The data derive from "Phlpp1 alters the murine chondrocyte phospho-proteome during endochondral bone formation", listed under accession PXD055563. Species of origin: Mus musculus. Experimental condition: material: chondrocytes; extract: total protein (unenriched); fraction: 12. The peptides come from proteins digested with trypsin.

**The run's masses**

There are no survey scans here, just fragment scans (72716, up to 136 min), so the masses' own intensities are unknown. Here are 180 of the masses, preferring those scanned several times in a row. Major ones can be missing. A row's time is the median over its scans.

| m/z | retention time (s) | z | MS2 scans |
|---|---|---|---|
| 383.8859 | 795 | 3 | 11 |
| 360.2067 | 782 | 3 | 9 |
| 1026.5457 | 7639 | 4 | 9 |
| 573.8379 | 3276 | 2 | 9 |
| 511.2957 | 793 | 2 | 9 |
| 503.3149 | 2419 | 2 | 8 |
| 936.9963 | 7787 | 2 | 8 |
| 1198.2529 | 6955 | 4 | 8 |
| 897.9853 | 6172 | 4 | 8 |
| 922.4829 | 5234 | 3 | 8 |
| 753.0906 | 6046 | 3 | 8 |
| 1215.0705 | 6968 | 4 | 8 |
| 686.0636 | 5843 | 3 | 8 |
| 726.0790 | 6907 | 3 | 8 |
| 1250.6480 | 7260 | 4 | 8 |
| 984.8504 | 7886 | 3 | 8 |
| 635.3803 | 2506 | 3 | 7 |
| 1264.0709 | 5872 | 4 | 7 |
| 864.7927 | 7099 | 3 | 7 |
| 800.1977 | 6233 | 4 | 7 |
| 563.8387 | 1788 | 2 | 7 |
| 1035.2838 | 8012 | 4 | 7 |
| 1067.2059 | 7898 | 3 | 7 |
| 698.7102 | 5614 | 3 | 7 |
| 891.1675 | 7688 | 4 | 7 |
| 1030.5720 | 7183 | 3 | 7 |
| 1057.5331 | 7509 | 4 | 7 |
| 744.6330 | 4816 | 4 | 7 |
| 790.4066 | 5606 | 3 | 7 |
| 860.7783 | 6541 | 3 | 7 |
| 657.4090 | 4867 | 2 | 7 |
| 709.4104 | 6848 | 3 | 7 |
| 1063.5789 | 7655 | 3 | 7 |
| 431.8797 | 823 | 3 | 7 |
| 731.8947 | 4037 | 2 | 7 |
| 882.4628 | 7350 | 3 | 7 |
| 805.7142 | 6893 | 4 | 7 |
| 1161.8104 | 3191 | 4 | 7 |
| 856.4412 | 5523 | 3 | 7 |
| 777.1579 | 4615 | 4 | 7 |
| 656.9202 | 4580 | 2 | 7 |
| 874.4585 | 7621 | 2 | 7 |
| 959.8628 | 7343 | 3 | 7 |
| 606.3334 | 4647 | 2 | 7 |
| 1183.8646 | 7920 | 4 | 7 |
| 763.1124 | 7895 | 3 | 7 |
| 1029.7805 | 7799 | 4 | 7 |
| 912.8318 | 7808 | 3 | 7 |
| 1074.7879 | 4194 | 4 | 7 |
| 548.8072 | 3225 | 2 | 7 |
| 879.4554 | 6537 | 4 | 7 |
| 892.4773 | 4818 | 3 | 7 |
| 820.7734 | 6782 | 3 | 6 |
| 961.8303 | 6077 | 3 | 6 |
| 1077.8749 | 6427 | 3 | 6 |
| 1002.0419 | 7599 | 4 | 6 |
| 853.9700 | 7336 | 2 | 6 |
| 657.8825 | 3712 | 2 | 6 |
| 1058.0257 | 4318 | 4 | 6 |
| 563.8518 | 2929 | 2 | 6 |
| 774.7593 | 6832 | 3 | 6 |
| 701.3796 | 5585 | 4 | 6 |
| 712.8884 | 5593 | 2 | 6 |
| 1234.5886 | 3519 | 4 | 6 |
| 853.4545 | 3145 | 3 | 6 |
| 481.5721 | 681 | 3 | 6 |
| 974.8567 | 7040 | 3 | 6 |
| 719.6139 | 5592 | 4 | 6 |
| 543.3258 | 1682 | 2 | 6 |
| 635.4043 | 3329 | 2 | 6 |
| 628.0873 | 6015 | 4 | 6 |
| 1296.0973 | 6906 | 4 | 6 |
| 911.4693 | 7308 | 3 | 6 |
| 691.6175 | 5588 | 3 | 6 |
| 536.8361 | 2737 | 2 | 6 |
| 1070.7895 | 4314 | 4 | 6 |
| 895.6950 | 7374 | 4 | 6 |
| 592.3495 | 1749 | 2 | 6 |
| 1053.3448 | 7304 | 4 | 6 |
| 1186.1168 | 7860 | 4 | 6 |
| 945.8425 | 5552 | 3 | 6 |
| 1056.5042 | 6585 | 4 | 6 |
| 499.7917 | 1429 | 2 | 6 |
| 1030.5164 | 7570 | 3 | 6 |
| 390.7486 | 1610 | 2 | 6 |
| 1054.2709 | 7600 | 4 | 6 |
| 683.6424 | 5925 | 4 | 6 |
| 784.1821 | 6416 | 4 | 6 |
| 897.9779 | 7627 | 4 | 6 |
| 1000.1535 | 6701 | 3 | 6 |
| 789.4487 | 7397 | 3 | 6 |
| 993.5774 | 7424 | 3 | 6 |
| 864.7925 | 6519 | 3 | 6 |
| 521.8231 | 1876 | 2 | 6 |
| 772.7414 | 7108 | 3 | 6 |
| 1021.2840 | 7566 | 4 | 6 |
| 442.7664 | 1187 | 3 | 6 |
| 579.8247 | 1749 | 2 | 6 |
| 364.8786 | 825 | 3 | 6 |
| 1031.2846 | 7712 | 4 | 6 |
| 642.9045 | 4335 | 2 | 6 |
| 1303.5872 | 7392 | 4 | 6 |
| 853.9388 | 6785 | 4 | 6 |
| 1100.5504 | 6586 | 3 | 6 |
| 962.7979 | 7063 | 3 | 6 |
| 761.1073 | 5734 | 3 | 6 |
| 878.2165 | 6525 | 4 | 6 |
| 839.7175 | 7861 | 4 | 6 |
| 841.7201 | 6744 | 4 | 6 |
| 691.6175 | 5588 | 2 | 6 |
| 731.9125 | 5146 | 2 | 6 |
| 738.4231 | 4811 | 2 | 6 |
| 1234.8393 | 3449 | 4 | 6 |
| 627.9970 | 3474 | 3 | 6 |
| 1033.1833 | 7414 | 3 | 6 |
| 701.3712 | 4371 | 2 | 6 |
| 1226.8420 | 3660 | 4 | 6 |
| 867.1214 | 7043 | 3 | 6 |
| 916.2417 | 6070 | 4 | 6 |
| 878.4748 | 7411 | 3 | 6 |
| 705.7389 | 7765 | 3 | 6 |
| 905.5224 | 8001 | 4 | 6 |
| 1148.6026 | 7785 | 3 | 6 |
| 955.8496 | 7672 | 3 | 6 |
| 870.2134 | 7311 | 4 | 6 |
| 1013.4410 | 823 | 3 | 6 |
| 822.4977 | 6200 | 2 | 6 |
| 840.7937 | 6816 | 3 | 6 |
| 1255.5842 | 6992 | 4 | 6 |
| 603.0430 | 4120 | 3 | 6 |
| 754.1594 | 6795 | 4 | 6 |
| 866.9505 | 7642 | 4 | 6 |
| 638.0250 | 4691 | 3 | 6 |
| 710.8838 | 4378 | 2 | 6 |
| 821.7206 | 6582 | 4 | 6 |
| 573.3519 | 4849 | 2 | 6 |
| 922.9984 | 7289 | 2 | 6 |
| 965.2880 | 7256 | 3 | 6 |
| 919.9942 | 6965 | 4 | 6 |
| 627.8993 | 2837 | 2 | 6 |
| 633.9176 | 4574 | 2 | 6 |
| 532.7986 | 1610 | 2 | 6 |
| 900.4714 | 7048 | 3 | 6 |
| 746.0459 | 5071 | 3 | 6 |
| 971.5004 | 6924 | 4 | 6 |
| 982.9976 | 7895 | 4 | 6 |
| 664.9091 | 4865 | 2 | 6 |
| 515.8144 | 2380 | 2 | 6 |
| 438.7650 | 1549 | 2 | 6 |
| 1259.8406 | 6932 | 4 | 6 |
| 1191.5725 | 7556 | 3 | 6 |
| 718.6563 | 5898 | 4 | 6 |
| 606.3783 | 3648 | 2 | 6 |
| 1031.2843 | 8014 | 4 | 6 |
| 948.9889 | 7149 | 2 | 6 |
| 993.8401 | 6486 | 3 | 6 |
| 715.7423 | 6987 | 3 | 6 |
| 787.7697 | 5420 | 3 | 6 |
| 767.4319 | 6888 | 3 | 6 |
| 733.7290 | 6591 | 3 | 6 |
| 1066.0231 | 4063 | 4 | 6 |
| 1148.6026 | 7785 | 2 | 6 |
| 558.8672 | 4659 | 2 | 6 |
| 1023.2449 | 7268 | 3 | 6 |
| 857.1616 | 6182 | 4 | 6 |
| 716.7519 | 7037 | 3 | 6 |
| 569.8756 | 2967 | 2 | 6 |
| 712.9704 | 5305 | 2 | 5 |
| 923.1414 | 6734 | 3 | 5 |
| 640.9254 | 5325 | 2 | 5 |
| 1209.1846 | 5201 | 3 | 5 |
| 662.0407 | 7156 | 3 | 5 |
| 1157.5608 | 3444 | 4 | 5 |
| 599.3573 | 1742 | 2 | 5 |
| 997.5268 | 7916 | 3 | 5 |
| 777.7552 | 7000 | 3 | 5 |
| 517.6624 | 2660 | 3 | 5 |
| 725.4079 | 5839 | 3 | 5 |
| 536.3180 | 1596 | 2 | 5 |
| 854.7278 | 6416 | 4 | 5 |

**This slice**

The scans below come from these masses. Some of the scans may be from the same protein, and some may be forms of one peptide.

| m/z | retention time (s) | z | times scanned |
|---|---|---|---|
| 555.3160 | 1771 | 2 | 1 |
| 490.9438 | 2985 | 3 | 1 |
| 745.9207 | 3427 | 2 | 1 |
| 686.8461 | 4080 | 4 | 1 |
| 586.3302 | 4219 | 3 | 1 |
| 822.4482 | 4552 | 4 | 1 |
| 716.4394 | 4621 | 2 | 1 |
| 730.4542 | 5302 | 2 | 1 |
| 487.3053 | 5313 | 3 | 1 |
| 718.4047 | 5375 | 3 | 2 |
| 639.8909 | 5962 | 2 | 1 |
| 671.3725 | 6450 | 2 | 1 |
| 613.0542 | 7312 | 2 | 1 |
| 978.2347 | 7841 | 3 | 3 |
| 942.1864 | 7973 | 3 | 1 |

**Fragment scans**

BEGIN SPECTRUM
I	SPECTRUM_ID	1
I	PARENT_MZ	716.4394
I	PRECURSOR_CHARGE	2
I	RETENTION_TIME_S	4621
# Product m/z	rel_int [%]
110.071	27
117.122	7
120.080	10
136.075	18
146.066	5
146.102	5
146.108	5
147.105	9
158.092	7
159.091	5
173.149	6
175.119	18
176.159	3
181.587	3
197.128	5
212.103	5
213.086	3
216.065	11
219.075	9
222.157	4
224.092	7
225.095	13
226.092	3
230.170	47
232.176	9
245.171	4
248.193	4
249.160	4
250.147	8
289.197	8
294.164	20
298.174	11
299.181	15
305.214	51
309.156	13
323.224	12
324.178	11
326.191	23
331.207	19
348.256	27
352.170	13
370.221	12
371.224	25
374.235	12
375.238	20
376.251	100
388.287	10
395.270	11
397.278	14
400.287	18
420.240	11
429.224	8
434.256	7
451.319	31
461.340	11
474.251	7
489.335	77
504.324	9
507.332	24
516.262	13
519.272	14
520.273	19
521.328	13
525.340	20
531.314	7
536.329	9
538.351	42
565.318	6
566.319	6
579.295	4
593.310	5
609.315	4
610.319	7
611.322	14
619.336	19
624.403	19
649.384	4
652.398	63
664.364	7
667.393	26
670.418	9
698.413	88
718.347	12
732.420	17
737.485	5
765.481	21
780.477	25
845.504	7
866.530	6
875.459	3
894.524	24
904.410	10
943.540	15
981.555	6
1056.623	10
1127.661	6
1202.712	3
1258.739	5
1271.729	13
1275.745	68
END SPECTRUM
Hits:
* (+304.21)-ALYLESK(+304.21) (95%)
Source protein: Small subunit processome component 20 homolog (Utp20, Q5XG71) (or a close relative)
Peak annotations: imm. Y = 136.075 | tag ion = 305.214 | a1 = 348.256 | b1 = 376.251 | y1 = 451.319 | a2 = 461.340 | b2 = 489.335 | y2-NH3 = 521.328 | y2 = 538.351 | a3 = 624.403 | y3-H2O = 649.384 | b3 = 652.398 | y3 = 667.393 | a4 = 737.485 | b4 = 765.481 | y4 = 780.477 | a5 = 866.530 | b5 = 894.524 | y5 = 943.540 | b6 = 981.555 | y6 = 1056.623

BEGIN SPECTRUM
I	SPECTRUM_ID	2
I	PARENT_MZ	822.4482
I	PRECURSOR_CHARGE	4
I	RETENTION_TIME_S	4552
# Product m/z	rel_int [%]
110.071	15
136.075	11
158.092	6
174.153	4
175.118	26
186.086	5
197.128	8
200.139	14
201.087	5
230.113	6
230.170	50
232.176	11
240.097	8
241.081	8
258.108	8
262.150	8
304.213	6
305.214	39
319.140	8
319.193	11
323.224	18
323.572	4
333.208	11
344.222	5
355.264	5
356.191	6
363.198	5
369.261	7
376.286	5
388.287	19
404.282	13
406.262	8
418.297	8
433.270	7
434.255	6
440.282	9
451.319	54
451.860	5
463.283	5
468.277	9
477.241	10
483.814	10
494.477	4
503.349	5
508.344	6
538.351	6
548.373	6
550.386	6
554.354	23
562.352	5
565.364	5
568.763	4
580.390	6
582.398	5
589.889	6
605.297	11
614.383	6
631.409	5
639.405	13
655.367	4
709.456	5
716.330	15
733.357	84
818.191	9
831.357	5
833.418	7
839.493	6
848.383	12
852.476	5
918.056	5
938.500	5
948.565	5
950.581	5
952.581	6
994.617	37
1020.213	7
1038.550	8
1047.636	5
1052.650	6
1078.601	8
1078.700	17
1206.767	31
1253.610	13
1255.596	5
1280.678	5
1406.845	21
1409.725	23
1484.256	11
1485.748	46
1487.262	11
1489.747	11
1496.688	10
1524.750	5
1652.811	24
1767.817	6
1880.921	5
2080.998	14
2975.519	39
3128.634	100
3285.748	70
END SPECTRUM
Hits:
* (+304.21)-K(+304.21)QELVAELDQDEK(+304.21)DQQNTSR (99%)
Source protein: Mitogen-activated protein kinase kinase kinase 7 (Map3k7, Q62073)
Peak annotations: y1-NH3 = 158.092 | y1 = 175.118 | y2 = 262.150 | tag ion = 305.214 | y3 = 363.198 | b1 2+ = 369.261 | y4 = 477.241 | b4 2+ = 554.354 | y5 = 605.297 | b6 2+ = 639.405 | y6-NH3 = 716.330 | y6 = 733.357 | precursor-NH3 4+ = 818.191 | y7-NH3 = 831.357 | y7 = 848.383 | b3 = 994.617 | b5 = 1206.767 | y8 = 1280.678 | b7 = 1406.845 | y9 = 1409.725 | y10 = 1524.750 | y11 = 1652.811 | y13 = 1880.921 | y15 = 2080.998

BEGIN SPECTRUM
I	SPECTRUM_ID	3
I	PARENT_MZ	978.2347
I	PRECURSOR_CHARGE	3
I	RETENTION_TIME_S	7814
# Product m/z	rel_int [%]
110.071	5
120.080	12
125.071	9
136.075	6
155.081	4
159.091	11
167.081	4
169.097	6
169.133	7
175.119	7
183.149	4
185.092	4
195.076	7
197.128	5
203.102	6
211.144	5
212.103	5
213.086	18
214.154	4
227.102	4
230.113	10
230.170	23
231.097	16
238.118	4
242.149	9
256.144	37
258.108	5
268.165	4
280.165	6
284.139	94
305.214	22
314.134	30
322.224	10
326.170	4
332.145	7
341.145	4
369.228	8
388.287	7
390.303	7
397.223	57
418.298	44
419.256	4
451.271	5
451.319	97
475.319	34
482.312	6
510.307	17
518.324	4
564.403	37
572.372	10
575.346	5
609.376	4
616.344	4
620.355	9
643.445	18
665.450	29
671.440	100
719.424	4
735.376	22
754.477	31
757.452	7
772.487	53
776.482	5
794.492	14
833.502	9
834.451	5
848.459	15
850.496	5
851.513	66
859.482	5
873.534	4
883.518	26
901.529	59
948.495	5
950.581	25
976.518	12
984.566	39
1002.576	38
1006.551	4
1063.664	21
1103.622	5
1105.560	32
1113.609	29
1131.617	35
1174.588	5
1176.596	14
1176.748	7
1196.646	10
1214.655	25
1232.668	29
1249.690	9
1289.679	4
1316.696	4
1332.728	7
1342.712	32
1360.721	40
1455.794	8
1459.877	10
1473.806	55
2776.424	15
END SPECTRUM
Hits:
* (+304.21)-LGPVTETETQLPWILVGETLK(+304.21) (99%)
Source protein: Small subunit processome component 20 homolog (Utp20, Q5XG71)
Peak annotations: internal-GP = 155.081 | imm. W = 159.091 | internal-PV-CO = 169.133 | internal-LP-CO = 183.149 | internal-PV = 197.128 | internal-TE-CO = 203.102 | internal-LP = 211.144 | internal-TQ-H2O = 212.103 | internal-TE-H2O = 213.086 | internal-QL-CO = 214.154 | internal-TQ = 230.113 | internal-TE = 231.097 | internal-QL = 242.149 | internal-PW-CO = 256.144 | internal-PW = 284.139 | tag ion = 305.214 | internal-TET-H2O = 314.134 | internal-TET = 332.145 | a1 = 390.303 | internal-LPW = 397.223 | b1 = 418.298 | y1 = 451.319 | b2 = 475.319 | internal-LPWI = 510.307 | y2 = 564.403 | b3 = 572.372 | internal-PWILV = 609.376 | a4 = 643.445 | y3 = 665.450 | b4 = 671.440 | b5-H2O = 754.477 | b5 = 772.487 | y4-H2O = 776.482 | y4 = 794.492 | y5-H2O = 833.502 | y5 = 851.513 | a6 = 873.534 | b6-H2O = 883.518 | b6 = 901.529 | y6 = 950.581 | b7-H2O = 984.566 | b7 = 1002.576 | y7 = 1063.664 | a8 = 1103.622 | b8-H2O = 1113.609 | b8 = 1131.617 | y8 = 1176.748 | b9-H2O = 1214.655 | b9 = 1232.668 | y20-NH3 2+ = 1249.690 | a10 = 1332.728 | b10-H2O = 1342.712 | b10 = 1360.721 | b11-H2O = 1455.794 | y10 = 1459.877 | b11 = 1473.806

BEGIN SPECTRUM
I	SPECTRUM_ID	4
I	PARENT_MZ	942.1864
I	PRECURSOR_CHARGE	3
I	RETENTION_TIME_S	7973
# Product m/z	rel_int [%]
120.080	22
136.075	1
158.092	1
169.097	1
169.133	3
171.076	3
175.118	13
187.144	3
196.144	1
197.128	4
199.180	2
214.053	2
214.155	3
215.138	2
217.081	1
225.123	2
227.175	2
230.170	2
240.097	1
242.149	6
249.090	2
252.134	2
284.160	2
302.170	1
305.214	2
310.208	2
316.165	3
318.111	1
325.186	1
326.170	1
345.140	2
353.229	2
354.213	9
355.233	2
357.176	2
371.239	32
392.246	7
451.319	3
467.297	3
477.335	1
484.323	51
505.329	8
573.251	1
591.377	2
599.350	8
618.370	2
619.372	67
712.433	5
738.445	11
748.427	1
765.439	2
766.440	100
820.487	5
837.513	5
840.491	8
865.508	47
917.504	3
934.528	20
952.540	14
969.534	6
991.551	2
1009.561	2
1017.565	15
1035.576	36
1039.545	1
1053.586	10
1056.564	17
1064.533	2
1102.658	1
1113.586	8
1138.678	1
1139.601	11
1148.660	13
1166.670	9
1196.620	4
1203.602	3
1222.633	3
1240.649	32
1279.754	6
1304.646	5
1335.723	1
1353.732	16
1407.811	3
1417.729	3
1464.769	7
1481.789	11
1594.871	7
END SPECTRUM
Hits:
* (+304.21)-SLNFVSTLLQITM(+15.99)SEQLDLPVR (99%)
Source protein: Importin-7 (Ipo7, Q9EPL8)
Peak annotations: imm. F = 120.080 | y1-NH3 = 158.092 | internal-PV-CO = 169.133 | y1 = 175.118 | internal-TL-CO = 187.144 | internal-PV = 197.128 | internal-LL-CO = 199.180 | internal-LQ-CO = 214.155 | internal-TL = 215.138 | internal-SE = 217.081 | internal-LL = 227.175 | internal-LQ = 242.149 | internal-TM(+15.99) = 249.090 | internal-STL-H2O = 284.160 | internal-STL = 302.170 | tag ion = 305.214 | internal-DLP = 326.170 | internal-SEQ = 345.140 | y3-H2O = 353.229 | y3-NH3 = 354.213 | internal-LLQ = 355.233 | internal-QLD = 357.176 | y3 = 371.239 | b1 = 392.246 | y4-NH3 = 467.297 | a2 = 477.335 | y4 = 484.323 | b2 = 505.329 | a3 = 591.377 | y5 = 599.350 | b3 = 619.372 | y6 = 712.433 | a4 = 738.445 | b4-H2O = 748.427 | b4 = 766.440 | a5 = 837.513 | y7 = 840.491 | b5 = 865.508 | b6-H2O = 934.528 | b6 = 952.540 | y8 = 969.534 | b7-H2O = 1035.576 | y9-NH3 = 1039.545 | b7 = 1053.586 | y9 = 1056.564 | a8 = 1138.678 | y10-CH4SO = 1139.601 | b8-H2O = 1148.660 | b8 = 1166.670 | y10 = 1203.602 | y11-CH4SO = 1240.649 | b9 = 1279.754 | y11 = 1304.646 | y12-CH4SO = 1353.732 | b10 = 1407.811 | y12 = 1417.729 | y13-CH4SO = 1481.789 | y14-CH4SO = 1594.871

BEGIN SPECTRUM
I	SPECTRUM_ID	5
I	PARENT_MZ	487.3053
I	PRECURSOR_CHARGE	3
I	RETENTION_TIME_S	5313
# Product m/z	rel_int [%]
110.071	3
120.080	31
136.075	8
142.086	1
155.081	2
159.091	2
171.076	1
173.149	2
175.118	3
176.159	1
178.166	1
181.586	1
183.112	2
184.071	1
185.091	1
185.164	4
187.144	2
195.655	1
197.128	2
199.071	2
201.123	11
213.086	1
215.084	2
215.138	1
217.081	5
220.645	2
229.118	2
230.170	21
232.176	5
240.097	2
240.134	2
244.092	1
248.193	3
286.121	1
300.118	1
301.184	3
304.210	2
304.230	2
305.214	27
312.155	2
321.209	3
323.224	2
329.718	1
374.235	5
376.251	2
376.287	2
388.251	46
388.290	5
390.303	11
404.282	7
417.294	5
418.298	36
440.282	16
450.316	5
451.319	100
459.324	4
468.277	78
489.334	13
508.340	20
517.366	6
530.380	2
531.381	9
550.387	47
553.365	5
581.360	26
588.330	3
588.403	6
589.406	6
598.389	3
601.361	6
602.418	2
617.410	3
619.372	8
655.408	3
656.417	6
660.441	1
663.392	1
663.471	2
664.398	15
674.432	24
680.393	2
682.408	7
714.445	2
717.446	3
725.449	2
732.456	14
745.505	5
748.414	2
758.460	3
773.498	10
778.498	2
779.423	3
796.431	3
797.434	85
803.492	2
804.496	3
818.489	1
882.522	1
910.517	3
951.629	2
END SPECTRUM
Hits:
* (+304.21)-YITDIVK(+304.21) (99%)
Source protein: Small subunit processome component 20 homolog (Utp20, Q5XG71)
Peak annotations: imm. Y = 136.075 | internal-IT-CO = 187.144 | internal-IT-H2O = 197.128 | internal-TD-H2O = 199.071 | internal-DI-CO = 201.123 | internal-IT = 215.138 | internal-TD = 217.081 | internal-DI = 229.118 | tag ion = 305.214 | y1 = 451.319 | b1 = 468.277 | y2 = 550.387 | a2 = 553.365 | b2 = 581.360 | y3 = 663.471 | b3-H2O = 664.398 | b3 = 682.408 | y4 = 778.498 | b4-H2O = 779.423 | b4 = 797.434 | a5 = 882.522 | b5 = 910.517

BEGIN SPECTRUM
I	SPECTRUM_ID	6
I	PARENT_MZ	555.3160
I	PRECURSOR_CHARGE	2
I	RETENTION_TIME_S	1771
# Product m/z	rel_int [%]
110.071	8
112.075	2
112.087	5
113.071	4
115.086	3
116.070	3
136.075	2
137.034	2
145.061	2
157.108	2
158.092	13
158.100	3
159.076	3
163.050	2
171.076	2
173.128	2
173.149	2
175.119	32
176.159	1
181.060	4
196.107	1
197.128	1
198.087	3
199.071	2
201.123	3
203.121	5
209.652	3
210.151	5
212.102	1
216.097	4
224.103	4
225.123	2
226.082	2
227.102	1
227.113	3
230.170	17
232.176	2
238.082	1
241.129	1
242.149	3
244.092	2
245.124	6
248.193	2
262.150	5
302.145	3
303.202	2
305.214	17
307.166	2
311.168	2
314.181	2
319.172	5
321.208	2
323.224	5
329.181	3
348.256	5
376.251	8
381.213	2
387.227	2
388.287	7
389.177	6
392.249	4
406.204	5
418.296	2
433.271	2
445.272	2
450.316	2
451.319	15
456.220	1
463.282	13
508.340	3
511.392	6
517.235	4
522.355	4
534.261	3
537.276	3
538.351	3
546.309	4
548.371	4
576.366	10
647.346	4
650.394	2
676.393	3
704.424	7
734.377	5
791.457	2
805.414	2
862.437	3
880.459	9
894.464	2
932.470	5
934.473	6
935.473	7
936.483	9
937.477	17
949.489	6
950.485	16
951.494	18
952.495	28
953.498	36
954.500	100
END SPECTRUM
Hits:
* (+304.21)-ASLQSGSR (99%)
Source protein: Protein HEXIM1 (Hexim1, Q8R409)
Peak annotations: imm. R-NH3 = 112.087 | y1-H2O = 157.108 | y1-NH3 = 158.092 | y1 = 175.119 | y2-NH3 = 245.124 | y2 = 262.150 | y3-NH3 = 302.145 | tag ion = 305.214 | internal-SLQ-H2O = 311.168 | y3 = 319.172 | internal-SLQ = 329.181 | a1 = 348.256 | b1 = 376.251 | y4-NH3 = 389.177 | y4 = 406.204 | b2-H2O = 445.272 | b2 = 463.282 | y5-NH3 = 517.235 | y5 = 534.261 | precursor-H2O 2+ = 546.309 | a3 = 548.371 | b3 = 576.366 | y6 = 647.346 | b4 = 704.424 | y7 = 734.377 | b5 = 791.457

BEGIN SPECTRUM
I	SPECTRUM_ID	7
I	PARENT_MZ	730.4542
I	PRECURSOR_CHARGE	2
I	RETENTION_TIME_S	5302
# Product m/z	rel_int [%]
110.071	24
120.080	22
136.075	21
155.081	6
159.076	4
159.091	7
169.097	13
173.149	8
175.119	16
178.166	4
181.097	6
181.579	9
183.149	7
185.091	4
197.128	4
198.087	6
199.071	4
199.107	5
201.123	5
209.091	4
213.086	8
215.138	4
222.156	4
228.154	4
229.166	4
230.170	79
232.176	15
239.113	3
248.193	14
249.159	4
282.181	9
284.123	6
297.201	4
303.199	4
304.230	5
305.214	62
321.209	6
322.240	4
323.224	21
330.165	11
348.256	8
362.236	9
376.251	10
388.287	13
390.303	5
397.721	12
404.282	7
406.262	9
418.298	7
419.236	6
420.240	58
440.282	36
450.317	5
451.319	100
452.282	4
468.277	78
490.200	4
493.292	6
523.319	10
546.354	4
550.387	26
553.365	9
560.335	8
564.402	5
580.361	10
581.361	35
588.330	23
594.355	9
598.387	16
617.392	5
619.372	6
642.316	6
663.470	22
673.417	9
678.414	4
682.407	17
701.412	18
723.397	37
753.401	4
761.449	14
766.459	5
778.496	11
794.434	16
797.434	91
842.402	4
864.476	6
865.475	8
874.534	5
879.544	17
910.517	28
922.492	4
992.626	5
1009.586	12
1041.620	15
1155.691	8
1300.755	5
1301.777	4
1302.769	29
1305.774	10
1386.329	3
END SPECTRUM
The same neutral mass as scan 5, at another charge and at about the same time. Shared peaks include scan 5's b2, b3, b4, b5, y1, y2, y3 and y4.
Hits:
* (+304.21)-YITDIVK(+304.21) (99%)
Source protein: Small subunit processome component 20 homolog (Utp20, Q5XG71)
Peak annotations: imm. Y = 136.075 | tag ion = 305.214 | internal-ITD = 330.165 | y1 = 451.319 | b1 = 468.277 | y2 = 550.387 | a2 = 553.365 | b2 = 581.361 | y3 = 663.470 | b3 = 682.407 | y4 = 778.496 | b4 = 797.434 | y5 = 879.544 | b5 = 910.517 | y6 = 992.626 | b6 = 1009.586
Likely also present: (+304.21)-AFAEAAGSAETLSVEK(+304.21) (3+), giving b2 = 523.319 | y2 = 580.361 | b3 = 594.355 | b4 = 723.397 | y4 = 766.459 | b5 = 794.434 | b6 = 865.475 | b7 = 922.492

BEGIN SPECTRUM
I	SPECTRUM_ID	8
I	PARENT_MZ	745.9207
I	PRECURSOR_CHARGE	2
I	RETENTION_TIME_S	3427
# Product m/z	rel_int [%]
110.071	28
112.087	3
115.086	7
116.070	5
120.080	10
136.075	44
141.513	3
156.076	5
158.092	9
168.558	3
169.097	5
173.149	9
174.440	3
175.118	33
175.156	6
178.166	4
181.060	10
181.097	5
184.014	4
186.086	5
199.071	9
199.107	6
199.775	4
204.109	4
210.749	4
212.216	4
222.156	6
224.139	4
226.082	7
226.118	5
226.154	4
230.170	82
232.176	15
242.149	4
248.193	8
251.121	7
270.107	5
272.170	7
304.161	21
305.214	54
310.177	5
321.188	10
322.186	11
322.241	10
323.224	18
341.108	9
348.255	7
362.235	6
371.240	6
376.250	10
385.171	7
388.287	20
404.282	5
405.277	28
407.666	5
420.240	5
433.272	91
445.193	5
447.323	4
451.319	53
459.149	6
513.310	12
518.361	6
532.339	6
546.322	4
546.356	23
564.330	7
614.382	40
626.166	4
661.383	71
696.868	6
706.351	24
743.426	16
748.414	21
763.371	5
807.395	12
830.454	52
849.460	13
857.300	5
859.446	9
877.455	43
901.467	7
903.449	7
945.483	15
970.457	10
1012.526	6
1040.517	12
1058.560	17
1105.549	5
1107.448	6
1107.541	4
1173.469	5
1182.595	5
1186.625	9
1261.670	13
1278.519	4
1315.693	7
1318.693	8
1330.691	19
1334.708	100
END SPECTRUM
Hits:
* (+304.21)-QLDSEYK(+304.21) (99%)
Source protein: Transmembrane protein 19 (Tmem19, Q91W52)
Peak annotations: imm. Y = 136.075 | tag ion = 305.214 | a1 = 405.277 | b1 = 433.272 | internal-LDSE = 445.193 | y1 = 451.319 | a2 = 518.361 | b2 = 546.356 | y2 = 614.382 | b3 = 661.383 | y3 = 743.426 | b4 = 748.414 | y4 = 830.454 | a5 = 849.460 | b5-H2O = 859.446 | b5 = 877.455 | y5 = 945.483 | a6 = 1012.526 | b6 = 1040.517 | y6 = 1058.560

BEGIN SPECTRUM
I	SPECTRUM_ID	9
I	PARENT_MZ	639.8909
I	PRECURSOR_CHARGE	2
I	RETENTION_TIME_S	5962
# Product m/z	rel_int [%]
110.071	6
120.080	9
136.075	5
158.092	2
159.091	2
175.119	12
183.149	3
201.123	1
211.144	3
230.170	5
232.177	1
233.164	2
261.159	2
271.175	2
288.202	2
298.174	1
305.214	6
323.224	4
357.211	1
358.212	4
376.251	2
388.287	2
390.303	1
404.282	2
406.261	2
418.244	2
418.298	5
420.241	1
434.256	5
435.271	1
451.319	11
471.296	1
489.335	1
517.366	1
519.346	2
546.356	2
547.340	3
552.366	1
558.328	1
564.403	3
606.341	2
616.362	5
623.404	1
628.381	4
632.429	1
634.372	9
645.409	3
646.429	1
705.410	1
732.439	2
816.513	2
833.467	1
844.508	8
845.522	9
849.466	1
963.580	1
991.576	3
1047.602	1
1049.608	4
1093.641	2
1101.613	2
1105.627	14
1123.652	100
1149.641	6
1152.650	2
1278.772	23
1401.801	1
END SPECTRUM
Hits:
* (+304.21)-ELSPLFLR (99%)
Source protein: Small subunit processome component 20 homolog (Utp20, Q5XG71)
Peak annotations: imm. F = 120.080 | y1-NH3 = 158.092 | y1 = 175.119 | y2-NH3 = 271.175 | y2 = 288.202 | internal-LSP = 298.174 | tag ion = 305.214 | y6-NH3 2+ = 358.212 | a1 = 406.261 | y3-NH3 = 418.244 | b1 = 434.256 | y3 = 435.271 | internal-PLFL = 471.296 | a2 = 519.346 | b2 = 547.340 | b3-H2O = 616.362 | y5-NH3 = 628.381 | b3 = 634.372 | y5 = 645.409 | y6 = 732.439 | a5 = 816.513 | b5 = 844.508 | y7 = 845.522 | a6 = 963.580 | b6 = 991.576 | precursor = 1278.772

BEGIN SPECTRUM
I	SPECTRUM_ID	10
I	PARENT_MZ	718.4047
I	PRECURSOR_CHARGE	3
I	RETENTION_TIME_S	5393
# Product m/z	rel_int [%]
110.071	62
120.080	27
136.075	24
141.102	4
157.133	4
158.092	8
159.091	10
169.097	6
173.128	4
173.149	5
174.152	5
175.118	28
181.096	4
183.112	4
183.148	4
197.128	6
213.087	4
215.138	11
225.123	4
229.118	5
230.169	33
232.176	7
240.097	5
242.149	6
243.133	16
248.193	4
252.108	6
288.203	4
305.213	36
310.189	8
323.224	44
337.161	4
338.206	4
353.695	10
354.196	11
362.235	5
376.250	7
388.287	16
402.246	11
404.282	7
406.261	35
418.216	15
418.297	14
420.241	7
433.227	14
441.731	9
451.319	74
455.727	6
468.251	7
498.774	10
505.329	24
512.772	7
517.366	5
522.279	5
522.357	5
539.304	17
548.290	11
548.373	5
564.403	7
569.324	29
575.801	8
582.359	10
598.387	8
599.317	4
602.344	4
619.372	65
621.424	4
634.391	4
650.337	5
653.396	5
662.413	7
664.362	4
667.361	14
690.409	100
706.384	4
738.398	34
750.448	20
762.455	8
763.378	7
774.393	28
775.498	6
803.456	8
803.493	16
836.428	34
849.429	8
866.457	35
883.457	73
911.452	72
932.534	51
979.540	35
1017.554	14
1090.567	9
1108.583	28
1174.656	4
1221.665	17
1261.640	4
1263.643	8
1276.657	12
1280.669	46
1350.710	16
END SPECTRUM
Hits:
* (+304.21)-TVNALEIELQAQHNLR (99%)
Peak annotations: imm. H = 110.071 | y1-NH3 = 158.092 | y1 = 175.118 | y2 = 288.203 | tag ion = 305.213 | internal-AQH = 337.161 | y3 = 402.246 | b1 = 406.261 | b2 = 505.329 | y4-NH3 = 522.279 | y4 = 539.304 | b3-NH3 = 602.344 | b3 = 619.372 | y5-NH3 = 650.337 | a4 = 662.413 | y5 = 667.361 | b4 = 690.409 | y6 = 738.398 | a5 = 775.498 | b5 = 803.493 | y7-NH3 = 849.429 | y7 = 866.457 | b6 = 932.534 | y8 = 979.540 | y9-H2O = 1090.567 | y9 = 1108.583 | b8 = 1174.656 | y10 = 1221.665 | y11 = 1350.710

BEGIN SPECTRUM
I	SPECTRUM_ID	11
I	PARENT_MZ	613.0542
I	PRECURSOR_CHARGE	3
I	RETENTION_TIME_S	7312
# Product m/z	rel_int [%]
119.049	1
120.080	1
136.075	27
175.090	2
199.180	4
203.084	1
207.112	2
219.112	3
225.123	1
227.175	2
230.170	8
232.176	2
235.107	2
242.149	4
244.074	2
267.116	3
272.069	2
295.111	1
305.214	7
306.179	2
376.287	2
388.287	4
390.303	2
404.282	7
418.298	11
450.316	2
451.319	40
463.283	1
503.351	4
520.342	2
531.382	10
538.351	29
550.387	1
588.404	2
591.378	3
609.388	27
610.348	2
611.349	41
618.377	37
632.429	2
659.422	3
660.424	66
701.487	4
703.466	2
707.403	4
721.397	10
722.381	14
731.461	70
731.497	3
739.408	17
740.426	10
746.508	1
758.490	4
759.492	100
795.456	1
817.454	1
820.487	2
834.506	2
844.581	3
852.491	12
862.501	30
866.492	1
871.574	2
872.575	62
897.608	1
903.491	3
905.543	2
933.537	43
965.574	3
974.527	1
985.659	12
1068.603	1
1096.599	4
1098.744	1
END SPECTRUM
Hits:
* (+304.21)-LLEVIILQC(+57.02)K(+304.21) (99%)
Source protein: Importin-7 (Ipo7, Q9EPL8) (or a close relative)
Peak annotations: internal-II-CO = 199.180 | internal-II = 227.175 | internal-LQ = 242.149 | tag ion = 305.214 | y2 2+ = 306.179 | a1 = 390.303 | b1 = 418.298 | y1 = 451.319 | b2 = 531.382 | y2 = 611.349 | a3 = 632.429 | b3 = 660.424 | y3-H2O = 721.397 | y3-NH3 = 722.381 | a4 = 731.497 | y3 = 739.408 | b4 = 759.492 | a5 = 844.581 | y4 = 852.491 | b5 = 872.575 | y5 = 965.574 | b6 = 985.659 | b7 = 1098.744

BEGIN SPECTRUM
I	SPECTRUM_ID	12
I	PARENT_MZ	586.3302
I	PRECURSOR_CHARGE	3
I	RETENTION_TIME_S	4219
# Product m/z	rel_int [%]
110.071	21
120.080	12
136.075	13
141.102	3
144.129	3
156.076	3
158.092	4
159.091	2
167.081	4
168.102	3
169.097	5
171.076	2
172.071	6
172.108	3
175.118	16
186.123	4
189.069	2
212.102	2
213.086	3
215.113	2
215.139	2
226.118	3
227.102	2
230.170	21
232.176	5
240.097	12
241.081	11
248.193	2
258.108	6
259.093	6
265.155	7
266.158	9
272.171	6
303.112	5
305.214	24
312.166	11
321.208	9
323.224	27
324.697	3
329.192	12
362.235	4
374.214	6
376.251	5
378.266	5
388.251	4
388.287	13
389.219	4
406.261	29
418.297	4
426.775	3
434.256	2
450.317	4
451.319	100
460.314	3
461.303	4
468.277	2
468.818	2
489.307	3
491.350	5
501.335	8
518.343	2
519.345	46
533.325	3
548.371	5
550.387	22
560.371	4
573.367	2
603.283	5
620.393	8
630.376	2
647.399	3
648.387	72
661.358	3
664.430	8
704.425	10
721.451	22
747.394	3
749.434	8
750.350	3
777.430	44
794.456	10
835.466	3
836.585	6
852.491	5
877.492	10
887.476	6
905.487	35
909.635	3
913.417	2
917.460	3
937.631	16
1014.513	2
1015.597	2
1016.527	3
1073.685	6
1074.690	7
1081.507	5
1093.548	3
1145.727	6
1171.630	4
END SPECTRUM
Hits:
* (+304.21)-TLEEQMGNVK(+304.21) (99%)
Source protein: Small subunit processome component 20 homolog (Utp20, Q5XG71)
Peak annotations: internal-GN = 172.071 | internal-MG = 189.069 | internal-EQ-H2O = 240.097 | internal-EE-H2O = 241.081 | internal-EQ = 258.108 | internal-EE = 259.093 | internal-MGN = 303.112 | tag ion = 305.214 | a1 = 378.266 | b1 = 406.261 | y1 = 451.319 | a2 = 491.350 | b2-H2O = 501.335 | b2 = 519.345 | y2 = 550.387 | a3 = 620.393 | b3-H2O = 630.376 | y3-NH3 = 647.399 | b3 = 648.387 | y3 = 664.430 | y4-NH3 = 704.425 | y4 = 721.451 | a4 = 749.434 | b4 = 777.430 | y5-NH3 = 835.466 | y5 = 852.491 | a5 = 877.492 | b5-H2O = 887.476 | b5 = 905.487 | b7 = 1093.548

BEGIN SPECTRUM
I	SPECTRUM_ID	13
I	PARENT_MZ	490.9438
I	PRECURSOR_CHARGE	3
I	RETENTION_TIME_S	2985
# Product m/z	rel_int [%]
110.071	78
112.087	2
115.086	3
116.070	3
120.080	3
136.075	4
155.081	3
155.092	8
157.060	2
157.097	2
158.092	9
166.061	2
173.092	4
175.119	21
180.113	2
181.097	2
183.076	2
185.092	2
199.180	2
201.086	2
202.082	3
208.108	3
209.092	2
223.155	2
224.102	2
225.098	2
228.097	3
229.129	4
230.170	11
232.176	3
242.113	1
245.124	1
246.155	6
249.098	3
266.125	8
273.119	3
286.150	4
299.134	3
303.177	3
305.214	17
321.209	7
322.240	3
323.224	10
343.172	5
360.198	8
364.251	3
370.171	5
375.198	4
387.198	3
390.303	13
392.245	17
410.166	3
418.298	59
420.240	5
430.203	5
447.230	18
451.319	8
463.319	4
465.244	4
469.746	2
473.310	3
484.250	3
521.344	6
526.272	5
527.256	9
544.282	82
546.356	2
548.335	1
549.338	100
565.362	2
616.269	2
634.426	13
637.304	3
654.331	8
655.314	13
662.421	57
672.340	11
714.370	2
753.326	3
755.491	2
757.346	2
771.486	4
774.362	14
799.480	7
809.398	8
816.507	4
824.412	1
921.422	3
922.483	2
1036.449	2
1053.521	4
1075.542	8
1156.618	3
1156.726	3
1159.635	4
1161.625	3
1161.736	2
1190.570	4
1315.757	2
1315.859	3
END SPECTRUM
Hits:
* (+304.21)-IMIHQPSGGAR (99%)
Source protein: ATP-dependent Clp protease proteolytic subunit, mitochondrial (Clpp, O88696)
Peak annotations: imm. H = 110.071 | imm. R-NH3 = 112.087 | internal-PS-CO = 157.097 | y1-NH3 = 158.092 | y1 = 175.119 | internal-PS = 185.092 | internal-SGG = 202.082 | internal-PSG-H2O = 224.102 | y2-NH3 = 229.129 | internal-PSG = 242.113 | y2 = 246.155 | internal-HQ = 266.125 | internal-SGGA = 273.119 | y3-NH3 = 286.150 | internal-PSGG = 299.134 | y3 = 303.177 | tag ion = 305.214 | y4-NH3 = 343.172 | y4 = 360.198 | internal-QPSG = 370.171 | a1 = 390.303 | b1 = 418.298 | y5-NH3 = 430.203 | y5 = 447.230 | a2 = 521.344 | y6-H2O = 526.272 | y6 = 544.282 | b2 = 549.338 | a3 = 634.426 | y7-H2O = 654.331 | y7-NH3 = 655.314 | b3 = 662.421 | y7 = 672.340 | a4 = 771.486 | b4 = 799.480 | y8 = 809.398 | y9 = 922.483 | y10 = 1053.521

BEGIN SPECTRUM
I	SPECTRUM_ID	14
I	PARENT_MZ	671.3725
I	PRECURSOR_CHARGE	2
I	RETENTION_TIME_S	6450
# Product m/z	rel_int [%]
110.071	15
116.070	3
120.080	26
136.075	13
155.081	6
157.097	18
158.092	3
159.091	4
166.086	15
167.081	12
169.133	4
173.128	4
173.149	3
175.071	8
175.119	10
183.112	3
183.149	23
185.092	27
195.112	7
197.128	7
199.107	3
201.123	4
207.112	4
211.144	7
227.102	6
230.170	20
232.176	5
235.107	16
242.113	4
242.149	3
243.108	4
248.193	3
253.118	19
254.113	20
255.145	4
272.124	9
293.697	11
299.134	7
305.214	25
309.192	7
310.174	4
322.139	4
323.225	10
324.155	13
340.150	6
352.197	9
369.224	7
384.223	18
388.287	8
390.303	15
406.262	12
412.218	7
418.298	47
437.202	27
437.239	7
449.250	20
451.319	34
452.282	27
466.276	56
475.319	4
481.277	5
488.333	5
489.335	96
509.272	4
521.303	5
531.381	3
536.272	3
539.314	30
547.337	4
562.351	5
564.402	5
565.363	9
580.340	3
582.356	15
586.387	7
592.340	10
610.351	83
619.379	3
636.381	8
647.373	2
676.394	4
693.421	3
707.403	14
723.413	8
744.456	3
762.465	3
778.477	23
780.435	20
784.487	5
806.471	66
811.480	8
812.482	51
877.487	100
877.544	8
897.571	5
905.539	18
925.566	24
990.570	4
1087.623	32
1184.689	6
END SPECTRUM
Hits:
* (+304.21)-FSAPVVPSSF (99%)
Source protein: Importin-7 (Ipo7, Q9EPL8)
Peak annotations: imm. F = 120.080 | y1 = 166.086 | y2-H2O = 235.107 | y2 = 253.118 | internal-PSS-H2O = 254.113 | internal-PSS = 272.124 | tag ion = 305.214 | y3-H2O = 322.139 | y3 = 340.150 | y4 = 437.202 | b1 = 452.282 | b2-H2O = 521.303 | y5 = 536.272 | b2 = 539.314 | a3 = 582.356 | b3-H2O = 592.340 | b3 = 610.351 | b4 = 707.403 | a5 = 778.477 | b5 = 806.471 | a6 = 877.544 | b6 = 905.539

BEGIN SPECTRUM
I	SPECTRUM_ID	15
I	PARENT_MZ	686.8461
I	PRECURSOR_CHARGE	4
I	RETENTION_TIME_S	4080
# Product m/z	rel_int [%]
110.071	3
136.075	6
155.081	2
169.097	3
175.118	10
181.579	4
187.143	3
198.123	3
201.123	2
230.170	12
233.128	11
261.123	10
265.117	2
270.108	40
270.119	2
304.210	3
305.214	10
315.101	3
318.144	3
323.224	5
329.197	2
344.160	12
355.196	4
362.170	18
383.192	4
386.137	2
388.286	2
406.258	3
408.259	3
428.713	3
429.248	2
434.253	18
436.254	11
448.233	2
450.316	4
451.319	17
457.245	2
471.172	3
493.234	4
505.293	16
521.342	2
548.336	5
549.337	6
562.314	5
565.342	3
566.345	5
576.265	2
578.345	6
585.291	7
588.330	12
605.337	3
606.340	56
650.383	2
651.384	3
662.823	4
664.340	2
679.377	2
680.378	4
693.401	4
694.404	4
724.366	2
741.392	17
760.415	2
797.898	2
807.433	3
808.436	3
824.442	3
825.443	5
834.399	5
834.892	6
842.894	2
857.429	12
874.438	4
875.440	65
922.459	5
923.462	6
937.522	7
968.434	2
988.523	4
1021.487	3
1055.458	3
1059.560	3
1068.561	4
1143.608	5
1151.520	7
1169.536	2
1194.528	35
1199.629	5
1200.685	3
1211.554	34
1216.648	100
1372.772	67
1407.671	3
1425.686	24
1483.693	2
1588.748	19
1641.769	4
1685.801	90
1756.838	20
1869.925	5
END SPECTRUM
Hits:
* (+304.21)-EATPGDIAPYTIPEEDRHC(+57.02)IR (99%)
Source protein: Importin-7 (Ipo7, Q9EPL8)
Peak annotations: imm. H = 110.071 | imm. Y = 136.075 | internal-PG = 155.081 | internal-AP = 169.097 | y1 = 175.118 | internal-PY-CO = 233.128 | internal-PY = 261.123 | internal-YT = 265.117 | internal-PGD = 270.108 | tag ion = 305.214 | internal-PYT-H2O = 344.160 | internal-PYT = 362.170 | internal-PGDI = 383.192 | a1 = 406.258 | y6 2+ = 428.713 | b1 = 434.253 | y3 = 448.233 | internal-PEED = 471.172 | y7 2+ = 493.234 | b2 = 505.293 | a3 = 578.345 | y4 = 585.291 | b3-H2O = 588.330 | b3 = 606.340 | y10 2+ = 662.823 | y5-NH3 = 724.366 | y5 = 741.392 | b5 = 760.415 | y13-H2O 2+ = 834.399 | y13-NH3 2+ = 834.892 | b6 = 875.440 | y7-NH3 = 968.434 | b7 = 988.523 | y17 2+ = 1021.487 | b8 = 1059.560 | y9-NH3 = 1194.528 | y9 = 1211.554 | y11-H2O = 1407.671 | y11 = 1425.686 | y12 = 1588.748 | y13 = 1685.801 | y14 = 1756.838 | y15 = 1869.925

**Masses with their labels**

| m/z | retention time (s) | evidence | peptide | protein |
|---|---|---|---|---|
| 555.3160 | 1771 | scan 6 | (+304.21)-ASLQSGSR | Hexim1 |
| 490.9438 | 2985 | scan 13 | (+304.21)-IMIHQPSGGAR | Clpp |
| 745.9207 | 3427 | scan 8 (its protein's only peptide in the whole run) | (+304.21)-QLDSEYK(+304.21) | Tmem19 (rests on one peptide) |
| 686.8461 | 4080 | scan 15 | (+304.21)-EATPGDIAPYTIPEEDRHC(+57.02)IR | Ipo7 |
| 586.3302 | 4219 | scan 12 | (+304.21)-TLEEQMGNVK(+304.21) | Utp20 |
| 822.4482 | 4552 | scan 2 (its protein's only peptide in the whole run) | (+304.21)-K(+304.21)QELVAELDQDEK(+304.21)DQQNTSR | Map3k7 (rests on one peptide) |
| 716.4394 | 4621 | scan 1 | (+304.21)-ALYLESK(+304.21) | Utp20 (or a close relative) |
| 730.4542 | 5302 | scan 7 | (+304.21)-YITDIVK(+304.21) | Utp20 |
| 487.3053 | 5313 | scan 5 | (+304.21)-YITDIVK(+304.21) | Utp20 |
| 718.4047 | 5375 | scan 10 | (+304.21)-TVNALEIELQAQHNLR | - |
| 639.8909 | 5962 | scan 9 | (+304.21)-ELSPLFLR | Utp20 |
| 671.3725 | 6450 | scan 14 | (+304.21)-FSAPVVPSSF | Ipo7 |
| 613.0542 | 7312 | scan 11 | (+304.21)-LLEVIILQC(+57.02)K(+304.21) | Ipo7 (or a close relative) |
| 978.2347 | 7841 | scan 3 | (+304.21)-LGPVTETETQLPWILVGETLK(+304.21) | Utp20 |
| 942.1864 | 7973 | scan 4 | (+304.21)-SLNFVSTLLQITM(+15.99)SEQLDLPVR | Ipo7 |

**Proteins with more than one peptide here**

- Scans 1, 3, 5, 7, 9 and 12: 5 peptides of Small subunit processome component 20 homolog (Utp20, Q5XG71). These scans cover residues 254-274, 841-848, 931-937, 1425-1431 and 1689-1698 of its 2788 residues. 1 of the peptides could also come from a close relative.
- Scans 4, 11, 14 and 15: 4 peptides of Importin-7 (Ipo7, Q9EPL8). These scans cover residues 32-53, 72-92, 741-750 and 1019-1028 of its 1038 residues. 1 of the peptides could also come from a close relative.